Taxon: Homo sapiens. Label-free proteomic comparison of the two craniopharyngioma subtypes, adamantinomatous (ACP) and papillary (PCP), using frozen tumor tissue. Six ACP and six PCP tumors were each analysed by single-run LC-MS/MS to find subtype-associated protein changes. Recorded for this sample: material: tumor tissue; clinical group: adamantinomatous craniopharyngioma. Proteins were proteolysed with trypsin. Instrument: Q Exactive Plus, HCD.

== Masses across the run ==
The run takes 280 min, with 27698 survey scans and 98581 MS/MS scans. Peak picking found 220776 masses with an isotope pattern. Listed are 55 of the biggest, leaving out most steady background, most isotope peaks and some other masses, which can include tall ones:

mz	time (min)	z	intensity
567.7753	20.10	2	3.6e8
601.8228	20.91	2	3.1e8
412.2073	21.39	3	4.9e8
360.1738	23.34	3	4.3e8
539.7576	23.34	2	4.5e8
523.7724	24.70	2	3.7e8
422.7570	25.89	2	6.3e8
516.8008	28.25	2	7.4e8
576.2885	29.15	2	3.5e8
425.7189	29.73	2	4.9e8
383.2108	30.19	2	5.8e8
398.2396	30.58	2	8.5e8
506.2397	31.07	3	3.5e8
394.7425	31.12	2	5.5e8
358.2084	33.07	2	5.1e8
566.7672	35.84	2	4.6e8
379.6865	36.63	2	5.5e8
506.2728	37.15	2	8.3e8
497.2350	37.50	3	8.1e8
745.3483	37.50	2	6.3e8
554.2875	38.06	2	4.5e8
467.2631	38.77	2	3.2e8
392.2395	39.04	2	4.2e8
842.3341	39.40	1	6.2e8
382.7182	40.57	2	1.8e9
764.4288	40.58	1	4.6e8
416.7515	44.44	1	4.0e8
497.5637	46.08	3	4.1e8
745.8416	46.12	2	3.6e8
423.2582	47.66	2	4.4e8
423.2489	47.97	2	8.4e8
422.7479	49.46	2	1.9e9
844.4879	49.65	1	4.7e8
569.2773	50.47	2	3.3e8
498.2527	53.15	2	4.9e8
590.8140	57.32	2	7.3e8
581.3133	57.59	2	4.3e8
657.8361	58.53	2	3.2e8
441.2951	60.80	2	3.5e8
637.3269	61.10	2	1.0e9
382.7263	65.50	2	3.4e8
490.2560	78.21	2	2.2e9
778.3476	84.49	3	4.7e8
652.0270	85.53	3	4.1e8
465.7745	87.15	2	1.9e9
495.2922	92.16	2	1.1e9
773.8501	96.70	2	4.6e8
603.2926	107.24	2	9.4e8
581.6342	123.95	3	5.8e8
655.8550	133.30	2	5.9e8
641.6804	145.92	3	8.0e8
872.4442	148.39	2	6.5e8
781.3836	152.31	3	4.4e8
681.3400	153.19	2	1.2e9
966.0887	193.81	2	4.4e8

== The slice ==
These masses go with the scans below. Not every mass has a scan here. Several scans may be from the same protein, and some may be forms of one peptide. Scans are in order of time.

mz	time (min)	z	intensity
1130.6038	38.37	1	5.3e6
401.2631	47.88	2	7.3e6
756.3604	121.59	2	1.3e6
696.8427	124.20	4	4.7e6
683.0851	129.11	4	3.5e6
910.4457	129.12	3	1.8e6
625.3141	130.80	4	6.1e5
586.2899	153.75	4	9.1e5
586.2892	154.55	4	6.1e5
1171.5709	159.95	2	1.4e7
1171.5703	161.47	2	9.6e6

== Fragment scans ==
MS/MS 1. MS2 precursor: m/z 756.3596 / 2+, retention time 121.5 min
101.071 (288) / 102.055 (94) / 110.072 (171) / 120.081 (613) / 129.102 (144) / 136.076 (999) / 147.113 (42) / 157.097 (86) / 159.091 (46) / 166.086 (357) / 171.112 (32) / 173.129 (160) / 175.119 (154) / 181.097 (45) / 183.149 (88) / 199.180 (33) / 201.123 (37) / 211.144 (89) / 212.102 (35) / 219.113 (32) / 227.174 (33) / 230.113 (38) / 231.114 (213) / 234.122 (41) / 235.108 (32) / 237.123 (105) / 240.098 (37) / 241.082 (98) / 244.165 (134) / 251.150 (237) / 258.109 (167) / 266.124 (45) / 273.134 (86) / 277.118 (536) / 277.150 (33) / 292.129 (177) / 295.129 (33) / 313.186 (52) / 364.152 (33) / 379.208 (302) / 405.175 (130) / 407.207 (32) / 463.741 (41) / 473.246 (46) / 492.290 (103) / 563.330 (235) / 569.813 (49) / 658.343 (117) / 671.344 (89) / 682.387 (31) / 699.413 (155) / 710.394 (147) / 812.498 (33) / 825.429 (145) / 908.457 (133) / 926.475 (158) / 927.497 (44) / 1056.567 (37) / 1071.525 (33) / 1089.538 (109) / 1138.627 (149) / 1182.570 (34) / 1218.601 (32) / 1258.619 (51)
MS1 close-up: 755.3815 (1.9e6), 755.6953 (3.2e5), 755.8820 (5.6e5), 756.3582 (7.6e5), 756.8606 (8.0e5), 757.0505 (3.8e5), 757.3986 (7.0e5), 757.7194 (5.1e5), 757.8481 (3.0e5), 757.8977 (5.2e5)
Possible peptides:
  LHQLAFDTYQEF 99%
Peaks accounted for:
mz,ion
136.076,Y immonium
120.081,F immonium
277.118,y2-H2O
166.086,y1
379.208,b3
101.071,Q immonium
251.150,b2
563.330,b5
292.129,internal YQ
110.072,H immonium
258.109,internal QE
926.475,b8
710.394,b6
825.429,b7
908.457,b8-H2O
405.175,y3-H2O
1089.538,b9
492.290,b4
102.055,E immonium
313.186,internal QLA
266.124,internal HQ
463.741,b8++
230.113,internal QE-CO
240.098,internal QE-H2O
295.129,y2
1071.525,b9-H2O
364.152,internal FDT
219.113,internal AF

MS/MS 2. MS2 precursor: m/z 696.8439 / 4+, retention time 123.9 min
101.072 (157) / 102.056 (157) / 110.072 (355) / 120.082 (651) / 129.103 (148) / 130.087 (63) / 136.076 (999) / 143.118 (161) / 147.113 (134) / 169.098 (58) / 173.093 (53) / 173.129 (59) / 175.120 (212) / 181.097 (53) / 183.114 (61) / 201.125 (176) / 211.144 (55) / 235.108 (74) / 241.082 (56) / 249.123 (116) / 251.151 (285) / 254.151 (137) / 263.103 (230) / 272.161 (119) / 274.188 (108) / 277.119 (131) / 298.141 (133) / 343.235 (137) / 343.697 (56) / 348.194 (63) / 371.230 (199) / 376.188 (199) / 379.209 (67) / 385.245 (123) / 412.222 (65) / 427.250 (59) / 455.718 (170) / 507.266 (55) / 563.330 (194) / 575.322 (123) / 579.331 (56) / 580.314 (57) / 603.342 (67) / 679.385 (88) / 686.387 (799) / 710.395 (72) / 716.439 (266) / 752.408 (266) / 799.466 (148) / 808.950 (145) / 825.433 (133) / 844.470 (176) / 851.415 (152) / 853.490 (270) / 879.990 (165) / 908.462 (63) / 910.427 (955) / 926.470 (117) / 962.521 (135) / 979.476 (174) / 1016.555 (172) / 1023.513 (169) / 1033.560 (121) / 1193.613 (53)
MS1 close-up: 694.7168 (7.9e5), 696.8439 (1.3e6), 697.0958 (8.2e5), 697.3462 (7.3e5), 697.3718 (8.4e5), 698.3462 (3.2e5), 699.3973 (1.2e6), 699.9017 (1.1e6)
Relative to scan 1, this peptide measures about 1272.64 Da heavier. Shared peaks include scan 1's b2, b3, b5, b6, b7 and b8.
Possible peptides:
  LHQLAFDTYQEFEEAYIPK[+57.0215]EQK 70%
Peaks accounted for:
mz,ion
136.076,Y immonium
686.387,y5
120.082,F immonium
110.072,H immonium
251.151,b2
263.103,internal FD
563.330,b5
1016.555,y8-NH3
101.072,Q immonium
102.056,E immonium
129.103,y1-H2O
799.466,y6
962.521,y7
147.113,y1
825.433,b7
277.119,internal EF
1033.560,y8
926.470,b8
249.123,internal EF-CO
235.108,internal AY
710.395,b6
379.209,b3
412.222,internal PK[+57.0215]E
348.194,internal AYI
908.462,b8-H2O
130.087,y1-NH3
343.697,y5++
211.144,internal IP

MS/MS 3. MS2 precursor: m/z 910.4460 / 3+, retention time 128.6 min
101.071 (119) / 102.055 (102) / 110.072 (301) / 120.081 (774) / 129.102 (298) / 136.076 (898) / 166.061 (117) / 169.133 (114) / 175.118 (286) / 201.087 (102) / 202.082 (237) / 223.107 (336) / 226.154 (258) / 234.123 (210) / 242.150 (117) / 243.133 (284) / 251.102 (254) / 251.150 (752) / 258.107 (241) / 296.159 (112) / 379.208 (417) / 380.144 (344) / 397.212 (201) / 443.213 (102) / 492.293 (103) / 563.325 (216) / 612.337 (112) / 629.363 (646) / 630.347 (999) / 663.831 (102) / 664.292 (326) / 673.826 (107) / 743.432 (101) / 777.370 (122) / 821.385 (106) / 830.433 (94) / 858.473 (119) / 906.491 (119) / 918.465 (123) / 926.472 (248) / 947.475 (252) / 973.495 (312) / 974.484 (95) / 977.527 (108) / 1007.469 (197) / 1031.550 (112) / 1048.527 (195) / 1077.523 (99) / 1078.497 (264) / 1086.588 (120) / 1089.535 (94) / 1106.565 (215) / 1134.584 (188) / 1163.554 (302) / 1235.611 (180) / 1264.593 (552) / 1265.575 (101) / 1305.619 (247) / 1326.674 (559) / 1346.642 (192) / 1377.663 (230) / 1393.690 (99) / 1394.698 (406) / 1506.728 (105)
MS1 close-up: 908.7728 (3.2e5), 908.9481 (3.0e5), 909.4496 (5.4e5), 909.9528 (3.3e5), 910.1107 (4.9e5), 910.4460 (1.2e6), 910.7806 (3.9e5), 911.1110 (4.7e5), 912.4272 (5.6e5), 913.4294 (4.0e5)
Possible peptides:
  LHQLAFDTYQEFEEAYIPKEQ[+0.9840]K via the M+1 peak 90%
Peaks accounted for:
mz,ion
630.347,y5
136.076,Y immonium
120.081,F immonium
251.150,b2
379.208,b3
380.144,internal DTY
110.072,H immonium
129.102,y1-H2O
926.472,b8
563.325,b5
1106.565,y9
1346.642,b11
1235.611,y10
101.071,Q immonium
906.491,y7
612.337,y5-H2O
977.527,y8
673.826,b11++
492.293,b4
102.055,E immonium
743.432,y6
1089.535,b9

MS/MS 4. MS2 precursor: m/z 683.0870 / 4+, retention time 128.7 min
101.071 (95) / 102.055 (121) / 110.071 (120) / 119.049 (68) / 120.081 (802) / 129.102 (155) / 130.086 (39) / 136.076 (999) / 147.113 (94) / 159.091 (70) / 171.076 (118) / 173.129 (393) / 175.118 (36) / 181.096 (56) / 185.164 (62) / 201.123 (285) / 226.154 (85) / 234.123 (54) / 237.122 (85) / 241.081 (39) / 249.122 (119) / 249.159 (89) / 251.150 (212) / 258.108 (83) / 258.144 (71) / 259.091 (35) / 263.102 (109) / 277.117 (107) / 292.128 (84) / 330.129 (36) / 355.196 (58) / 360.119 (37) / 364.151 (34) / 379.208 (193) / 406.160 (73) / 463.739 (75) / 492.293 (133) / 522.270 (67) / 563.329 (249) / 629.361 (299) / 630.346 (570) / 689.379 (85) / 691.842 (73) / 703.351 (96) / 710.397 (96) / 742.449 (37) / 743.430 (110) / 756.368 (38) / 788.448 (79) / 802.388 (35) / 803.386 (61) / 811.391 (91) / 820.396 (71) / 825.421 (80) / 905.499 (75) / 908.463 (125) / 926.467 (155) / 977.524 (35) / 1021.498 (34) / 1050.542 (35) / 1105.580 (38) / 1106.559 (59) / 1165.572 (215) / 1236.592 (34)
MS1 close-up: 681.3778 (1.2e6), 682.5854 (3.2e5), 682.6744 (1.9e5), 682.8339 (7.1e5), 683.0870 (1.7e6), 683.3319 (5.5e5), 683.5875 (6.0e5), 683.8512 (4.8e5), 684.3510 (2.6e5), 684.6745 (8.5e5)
Possible peptides:
  LHQLAFDTYQEFEEAYIPKEQ[+0.9840]K via the M+1 peak 90%
Peaks accounted for:
mz,ion
136.076,Y immonium
120.081,F immonium
630.346,y5
563.329,b5
251.150,b2
379.208,b3
129.102,y1-H2O
926.467,b8
492.293,b4
908.463,b8-H2O
102.055,E immonium
110.071,H immonium
249.122,internal EF-CO
743.430,y6
263.102,internal FD
277.117,internal EF
710.397,b6
101.071,Q immonium
147.113,y1
811.391,y13-H2O++
226.154,internal PK
292.128,internal YQ
258.108,internal QE
825.421,b7
463.739,b8++
691.842,y11++
406.160,internal EFE
258.144,y4-H2O++
820.396,y13++
1106.559,y9
355.196,internal PKE
241.081,internal EE-H2O
130.086,y1-NH3
756.368,y12++
330.129,internal EEA
259.091,internal EE
977.524,y8
364.151,internal FDT

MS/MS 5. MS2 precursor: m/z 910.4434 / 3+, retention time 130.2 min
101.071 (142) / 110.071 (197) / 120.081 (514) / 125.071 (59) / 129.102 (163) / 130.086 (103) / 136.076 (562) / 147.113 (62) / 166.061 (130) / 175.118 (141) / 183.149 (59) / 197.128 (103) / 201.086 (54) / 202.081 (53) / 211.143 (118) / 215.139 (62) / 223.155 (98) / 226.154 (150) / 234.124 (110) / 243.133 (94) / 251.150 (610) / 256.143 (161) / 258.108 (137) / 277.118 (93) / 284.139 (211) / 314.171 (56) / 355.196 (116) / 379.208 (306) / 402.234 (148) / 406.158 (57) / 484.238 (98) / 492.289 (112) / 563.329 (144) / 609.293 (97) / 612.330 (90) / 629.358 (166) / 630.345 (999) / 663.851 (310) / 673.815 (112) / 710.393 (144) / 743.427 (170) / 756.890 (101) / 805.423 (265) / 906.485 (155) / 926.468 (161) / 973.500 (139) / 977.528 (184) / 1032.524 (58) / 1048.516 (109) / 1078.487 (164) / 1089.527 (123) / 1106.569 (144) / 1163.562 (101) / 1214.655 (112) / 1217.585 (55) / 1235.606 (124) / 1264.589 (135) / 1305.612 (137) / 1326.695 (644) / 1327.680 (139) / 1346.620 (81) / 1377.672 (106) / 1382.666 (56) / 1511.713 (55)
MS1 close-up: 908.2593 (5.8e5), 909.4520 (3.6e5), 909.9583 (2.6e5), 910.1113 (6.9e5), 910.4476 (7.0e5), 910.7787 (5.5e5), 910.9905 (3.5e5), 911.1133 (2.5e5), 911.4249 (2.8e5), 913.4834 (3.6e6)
Possible peptides:
  LHQLAFDTYQEFEEAYIPKEQ[+0.9840]K via the M+1 peak 90%
Peaks accounted for:
mz,ion
630.345,y5
251.150,b2
136.076,Y immonium
120.081,F immonium
379.208,b3
110.071,H immonium
977.528,y8
743.427,y6
129.102,y1-H2O
926.468,b8
906.485,y7
226.154,internal PK
563.329,b5
1106.569,y9
710.393,b6
101.071,Q immonium
258.108,internal QE
1235.606,y10
1089.527,b9
211.143,internal IP
355.196,internal PKE
673.815,b11++
492.289,b4
130.086,y1-NH3
484.238,internal PKEQ[+0.9840]
223.155,a2
609.293,b10++
277.118,internal EF
612.330,y5-H2O
1346.620,b11
147.113,y1
183.149,internal IP-CO
406.158,internal EFE
1382.666,y11
1511.713,y12
1217.585,b10
201.086,internal EA

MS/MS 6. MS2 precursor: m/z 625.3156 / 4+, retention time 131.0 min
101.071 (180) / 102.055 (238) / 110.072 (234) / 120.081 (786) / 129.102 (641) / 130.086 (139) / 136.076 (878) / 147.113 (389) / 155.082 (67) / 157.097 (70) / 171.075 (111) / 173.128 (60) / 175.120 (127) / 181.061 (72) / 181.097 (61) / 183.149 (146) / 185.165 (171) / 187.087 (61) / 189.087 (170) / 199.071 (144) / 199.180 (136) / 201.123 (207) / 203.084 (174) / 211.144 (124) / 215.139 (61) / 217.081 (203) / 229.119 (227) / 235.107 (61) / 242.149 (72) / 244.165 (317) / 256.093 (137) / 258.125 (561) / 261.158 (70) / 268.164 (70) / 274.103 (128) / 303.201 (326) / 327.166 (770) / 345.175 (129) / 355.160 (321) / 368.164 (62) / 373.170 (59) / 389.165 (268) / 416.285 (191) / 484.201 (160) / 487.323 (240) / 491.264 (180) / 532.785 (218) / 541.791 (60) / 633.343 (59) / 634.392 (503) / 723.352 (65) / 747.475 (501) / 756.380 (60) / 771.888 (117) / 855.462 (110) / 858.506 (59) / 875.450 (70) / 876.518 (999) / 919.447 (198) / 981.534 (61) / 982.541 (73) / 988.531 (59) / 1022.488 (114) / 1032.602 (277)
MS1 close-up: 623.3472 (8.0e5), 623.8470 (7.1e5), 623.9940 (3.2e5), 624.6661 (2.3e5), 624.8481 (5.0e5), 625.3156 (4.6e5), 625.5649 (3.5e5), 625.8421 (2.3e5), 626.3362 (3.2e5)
Possible peptides:
  RLHQLAFDTYQEFEEAYIPK 40%
Peaks accounted for:
mz,ion
136.076,Y immonium
120.081,F immonium
129.102,y1-H2O
147.113,y1
244.165,y2
102.055,E immonium
110.072,H immonium
532.785,b9-H2O++
491.264,b8++
101.071,Q immonium
130.086,y1-NH3
982.541,b8 isotope
268.164,b4++
981.534,b8
541.791,b9++

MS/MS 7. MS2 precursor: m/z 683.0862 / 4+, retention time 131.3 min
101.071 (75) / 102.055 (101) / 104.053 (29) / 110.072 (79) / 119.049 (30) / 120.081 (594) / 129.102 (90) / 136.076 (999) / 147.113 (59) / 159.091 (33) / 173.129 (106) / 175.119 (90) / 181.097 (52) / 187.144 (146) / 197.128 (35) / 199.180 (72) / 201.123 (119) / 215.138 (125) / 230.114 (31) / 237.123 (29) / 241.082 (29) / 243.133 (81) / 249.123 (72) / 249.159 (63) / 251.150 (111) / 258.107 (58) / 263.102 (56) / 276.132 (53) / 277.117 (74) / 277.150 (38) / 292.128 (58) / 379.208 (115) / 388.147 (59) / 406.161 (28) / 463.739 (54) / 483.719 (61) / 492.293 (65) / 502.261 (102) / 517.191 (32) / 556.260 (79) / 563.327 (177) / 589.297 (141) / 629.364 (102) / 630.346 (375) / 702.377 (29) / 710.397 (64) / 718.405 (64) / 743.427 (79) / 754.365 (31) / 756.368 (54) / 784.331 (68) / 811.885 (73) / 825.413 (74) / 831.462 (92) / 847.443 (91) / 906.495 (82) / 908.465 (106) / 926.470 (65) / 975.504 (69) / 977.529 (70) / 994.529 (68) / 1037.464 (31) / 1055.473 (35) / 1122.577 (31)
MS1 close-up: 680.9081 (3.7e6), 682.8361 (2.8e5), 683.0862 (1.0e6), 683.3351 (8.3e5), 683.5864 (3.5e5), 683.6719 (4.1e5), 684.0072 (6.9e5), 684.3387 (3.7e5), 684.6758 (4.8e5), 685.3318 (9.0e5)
Possible peptides:
  LHQLAFDTYQEFEEAYIPKEQ[+0.9840]K via the M+1 peak 90%
Peaks accounted for:
mz,ion
136.076,Y immonium
120.081,F immonium
630.346,y5
563.327,b5
379.208,b3
251.150,b2
908.465,b8-H2O
102.055,E immonium
129.102,y1-H2O
906.495,y7
110.072,H immonium
743.427,y6
101.071,Q immonium
277.117,internal EF
811.885,b13++
249.123,internal EF-CO
977.529,y8
492.293,b4
926.470,b8
710.397,b6
388.147,internal EFE-H2O
147.113,y1
292.128,internal YQ
258.107,internal QE
263.102,internal FD
463.739,b8++
756.368,y12++
230.114,internal QE-CO
406.161,internal EFE

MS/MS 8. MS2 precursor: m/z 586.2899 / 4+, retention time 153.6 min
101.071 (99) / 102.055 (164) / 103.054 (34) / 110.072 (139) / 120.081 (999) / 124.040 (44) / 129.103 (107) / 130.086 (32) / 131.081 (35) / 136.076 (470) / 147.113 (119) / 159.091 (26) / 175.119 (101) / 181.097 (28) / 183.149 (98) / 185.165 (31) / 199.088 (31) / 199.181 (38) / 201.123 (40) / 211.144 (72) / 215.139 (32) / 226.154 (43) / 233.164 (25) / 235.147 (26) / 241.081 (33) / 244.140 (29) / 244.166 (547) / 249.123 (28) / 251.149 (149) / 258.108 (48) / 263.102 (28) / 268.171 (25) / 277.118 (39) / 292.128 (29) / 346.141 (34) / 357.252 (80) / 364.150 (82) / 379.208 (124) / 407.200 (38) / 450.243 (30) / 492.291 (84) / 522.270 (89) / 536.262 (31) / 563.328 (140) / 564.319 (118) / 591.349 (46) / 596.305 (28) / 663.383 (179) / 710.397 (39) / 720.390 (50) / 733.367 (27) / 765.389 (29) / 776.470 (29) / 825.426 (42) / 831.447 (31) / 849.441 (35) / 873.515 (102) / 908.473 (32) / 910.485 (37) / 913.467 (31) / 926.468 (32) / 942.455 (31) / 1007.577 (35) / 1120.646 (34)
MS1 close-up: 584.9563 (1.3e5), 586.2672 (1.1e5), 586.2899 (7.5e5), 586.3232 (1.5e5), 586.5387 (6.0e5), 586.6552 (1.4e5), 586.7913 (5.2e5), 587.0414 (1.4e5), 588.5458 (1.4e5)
Relative to scan 1, the neutral mass is about 830.43 Da heavier. Recurring here: scan 1's b2, b3, b4, b5, b6, b7 and b8.
Possible peptides:
  LHQLAFDTYQEFEEAYIPK 99%
Peaks accounted for:
mz,ion
120.081,F immonium
244.166,y2
136.076,Y immonium
102.055,E immonium
251.149,b2
563.328,b5
110.072,H immonium
379.208,b3
147.113,y1
129.103,y1-H2O
101.071,Q immonium
183.149,internal IP-CO
492.291,b4
364.150,internal FDT
357.252,y3
211.144,internal IP
720.390,y6
258.108,internal QE
591.349,y5
226.154,y2-H2O
825.426,b7
277.118,internal EF
710.397,b6
849.441,y7
346.141,internal FDT-H2O
926.468,b8
130.086,y1-NH3
536.262,b9-H2O++
450.243,internal HQLA
292.128,internal YQ
263.102,internal FD
249.123,internal EF-CO

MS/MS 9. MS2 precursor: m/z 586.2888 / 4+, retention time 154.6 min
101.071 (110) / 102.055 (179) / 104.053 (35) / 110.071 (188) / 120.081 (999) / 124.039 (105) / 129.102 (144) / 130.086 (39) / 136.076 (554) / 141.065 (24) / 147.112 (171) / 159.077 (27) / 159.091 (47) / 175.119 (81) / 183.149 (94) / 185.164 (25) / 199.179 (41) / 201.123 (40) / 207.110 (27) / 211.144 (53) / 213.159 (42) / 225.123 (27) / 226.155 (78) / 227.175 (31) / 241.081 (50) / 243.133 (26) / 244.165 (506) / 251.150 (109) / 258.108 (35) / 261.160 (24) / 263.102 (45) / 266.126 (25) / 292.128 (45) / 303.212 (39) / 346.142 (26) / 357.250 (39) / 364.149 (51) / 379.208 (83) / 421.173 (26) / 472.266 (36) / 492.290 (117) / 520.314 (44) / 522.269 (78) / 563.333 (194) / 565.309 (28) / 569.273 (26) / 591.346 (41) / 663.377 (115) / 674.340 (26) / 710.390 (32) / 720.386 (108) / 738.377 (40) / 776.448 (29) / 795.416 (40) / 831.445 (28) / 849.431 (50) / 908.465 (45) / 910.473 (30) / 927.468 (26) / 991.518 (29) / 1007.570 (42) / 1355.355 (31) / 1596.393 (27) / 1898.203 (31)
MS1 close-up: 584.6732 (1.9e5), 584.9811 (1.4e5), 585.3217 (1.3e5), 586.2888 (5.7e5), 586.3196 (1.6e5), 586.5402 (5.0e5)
Same precursor as scan 8. The peaks in common include scan 8's b5, b6, y1, y2, y3, y5, y6 and y7.
Possible peptides:
  LHQLAFDTYQEFEEAYIPK 99%
Peaks accounted for:
mz,ion
120.081,F immonium
136.076,Y immonium
244.165,y2
563.333,b5
110.071,H immonium
102.055,E immonium
147.112,y1
129.102,y1-H2O
492.290,b4
101.071,Q immonium
251.150,b2
720.386,y6
183.149,internal IP-CO
379.208,b3
226.155,y2-H2O
211.144,internal IP
364.149,internal FDT
849.431,y7
292.128,internal YQ
908.465,b8-H2O
263.102,internal FD
520.314,y4
591.346,y5
357.250,y3
130.086,y1-NH3
258.108,internal QE
710.390,b6
346.142,internal FDT-H2O
421.173,internal YQE
266.126,internal HQ

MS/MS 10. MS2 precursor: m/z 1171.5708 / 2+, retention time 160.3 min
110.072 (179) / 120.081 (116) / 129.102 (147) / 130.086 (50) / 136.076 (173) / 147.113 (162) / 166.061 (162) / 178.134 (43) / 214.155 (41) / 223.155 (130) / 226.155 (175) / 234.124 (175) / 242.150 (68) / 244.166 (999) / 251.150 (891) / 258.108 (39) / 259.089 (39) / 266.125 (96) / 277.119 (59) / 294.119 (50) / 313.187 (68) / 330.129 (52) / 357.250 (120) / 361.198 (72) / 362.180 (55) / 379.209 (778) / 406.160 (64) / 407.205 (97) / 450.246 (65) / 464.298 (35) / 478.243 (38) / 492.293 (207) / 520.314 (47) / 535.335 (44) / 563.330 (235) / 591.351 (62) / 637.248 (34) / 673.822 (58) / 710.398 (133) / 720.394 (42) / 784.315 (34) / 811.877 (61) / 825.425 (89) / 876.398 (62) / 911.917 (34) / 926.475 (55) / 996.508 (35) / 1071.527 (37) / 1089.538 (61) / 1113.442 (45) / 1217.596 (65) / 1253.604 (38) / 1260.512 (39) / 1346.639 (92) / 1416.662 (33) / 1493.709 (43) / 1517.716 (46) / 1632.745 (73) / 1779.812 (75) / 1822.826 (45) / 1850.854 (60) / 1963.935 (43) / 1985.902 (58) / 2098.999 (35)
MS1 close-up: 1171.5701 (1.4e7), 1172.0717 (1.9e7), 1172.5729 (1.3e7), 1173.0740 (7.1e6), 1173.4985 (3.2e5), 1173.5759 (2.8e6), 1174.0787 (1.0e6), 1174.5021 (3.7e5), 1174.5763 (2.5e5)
The same neutral mass as scan 9, in a different charge state, but 6 min later. The peaks in common include scan 9's b5, b6, y1, y2, y3, y4, y5 and y6.
Possible peptides:
  LHQLAFDTYQEFEEAYIPK 99%
Peaks accounted for:
mz,ion
244.166,y2
251.150,b2
379.209,b3
563.330,b5
492.293,b4
110.072,H immonium
226.155,y2-H2O
136.076,Y immonium
147.113,y1
129.102,y1-H2O
710.398,b6
223.155,a2
357.250,y3
120.081,F immonium
266.125,internal HQ
1346.639,b11
825.425,b7
1779.812,y14
1632.745,y13
361.198,b3-H2O
242.150,internal QL
313.187,internal QLA
450.246,internal HQLA
1217.596,b10
406.160,internal EFE
876.398,b14++
591.351,y5
1089.538,b9
811.877,b13++
1850.854,y15
277.119,internal EF
1985.902,b16
673.822,b11++
362.180,b3-NH3
926.475,b8
330.129,internal EEA
130.086,y1-NH3
520.314,y4
1517.716,y12
1822.826,b15
535.335,a5
1963.935,y16
1493.709,b12
720.394,y6
214.155,internal QL-CO
258.108,internal QE
1253.604,y10
1071.527,b9-H2O
464.298,a4
996.508,y8
911.917,b15++
1416.662,y11

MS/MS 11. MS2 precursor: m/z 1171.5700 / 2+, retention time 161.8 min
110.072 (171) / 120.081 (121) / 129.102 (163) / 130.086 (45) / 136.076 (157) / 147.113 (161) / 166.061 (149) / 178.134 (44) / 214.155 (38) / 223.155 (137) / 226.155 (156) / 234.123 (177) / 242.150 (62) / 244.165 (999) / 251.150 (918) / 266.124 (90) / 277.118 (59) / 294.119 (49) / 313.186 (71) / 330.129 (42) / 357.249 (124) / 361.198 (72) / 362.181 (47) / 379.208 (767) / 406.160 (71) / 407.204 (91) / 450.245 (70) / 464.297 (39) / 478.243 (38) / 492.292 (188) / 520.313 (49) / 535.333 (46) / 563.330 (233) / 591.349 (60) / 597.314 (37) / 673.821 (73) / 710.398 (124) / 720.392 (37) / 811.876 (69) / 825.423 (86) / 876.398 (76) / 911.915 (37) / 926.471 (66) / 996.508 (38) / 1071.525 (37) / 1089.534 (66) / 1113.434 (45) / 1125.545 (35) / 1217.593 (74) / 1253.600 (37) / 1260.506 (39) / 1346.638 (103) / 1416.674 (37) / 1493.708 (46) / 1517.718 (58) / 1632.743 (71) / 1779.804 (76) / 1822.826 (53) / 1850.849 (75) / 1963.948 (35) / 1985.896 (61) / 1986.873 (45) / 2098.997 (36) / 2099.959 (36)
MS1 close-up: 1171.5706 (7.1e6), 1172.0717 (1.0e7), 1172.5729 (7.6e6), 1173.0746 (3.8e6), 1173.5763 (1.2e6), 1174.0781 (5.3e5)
The same neutral mass as scan 9, in a different charge state, but 7 min later. Recurring here: scan 9's b5, b6, y1, y2, y3, y4, y5 and y6.
Possible peptides:
  LHQLAFDTYQEFEEAYIPK 99%
Peaks accounted for:
mz,ion
244.165,y2
251.150,b2
379.208,b3
563.330,b5
492.292,b4
110.072,H immonium
129.102,y1-H2O
147.113,y1
136.076,Y immonium
226.155,y2-H2O
223.155,a2
357.249,y3
710.398,b6
120.081,F immonium
1346.638,b11
266.124,internal HQ
825.423,b7
1779.804,y14
876.398,b14++
1850.849,y15
1217.593,b10
673.821,b11++
361.198,b3-H2O
313.186,internal QLA
1632.743,y13
406.160,internal EFE
450.245,internal HQLA
811.876,b13++
1089.534,b9
926.471,b8
242.150,internal QL
1985.896,b16
591.349,y5
277.118,internal EF
1517.718,y12
1822.826,b15
520.313,y4
362.181,b3-NH3
1493.708,b12
535.333,a5
130.086,y1-NH3
330.129,internal EEA
464.297,a4
996.508,y8
214.155,internal QL-CO
1416.674,y11
1071.525,b9-H2O
911.915,b15++
1253.600,y10
720.392,y6
1963.948,y16
1125.545,y9

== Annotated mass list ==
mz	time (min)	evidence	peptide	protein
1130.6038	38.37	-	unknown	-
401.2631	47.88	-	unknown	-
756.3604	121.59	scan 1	LHQLAFDTYQEF	GH1
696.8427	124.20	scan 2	LHQLAFDTYQEFEEAYIPK[+57.0215]EQK (uncertain)	GH1, if the peptide is right
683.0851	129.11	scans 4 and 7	LHQLAFDTYQEFEEAYIPKEQ[+0.9840]K via the M+1 peak	GH1
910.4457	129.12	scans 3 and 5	LHQLAFDTYQEFEEAYIPKEQ[+0.9840]K via the M+1 peak	GH1
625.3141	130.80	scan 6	RLHQLAFDTYQEFEEAYIPK (only a guess)	GH1, if the peptide is right
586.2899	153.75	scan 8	LHQLAFDTYQEFEEAYIPK	GH1
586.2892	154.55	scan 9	LHQLAFDTYQEFEEAYIPK	GH1
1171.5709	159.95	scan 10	LHQLAFDTYQEFEEAYIPK	GH1
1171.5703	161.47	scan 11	LHQLAFDTYQEFEEAYIPK	GH1

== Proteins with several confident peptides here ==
- Scans 1, 3, 4, 5, 7, 8, 9, 10 and 11: 3 peptides of Somatotropin (GH1, P01241). These scans cover residues 46-67 of its 217 residues. Scans 2 and 6 may belong here too.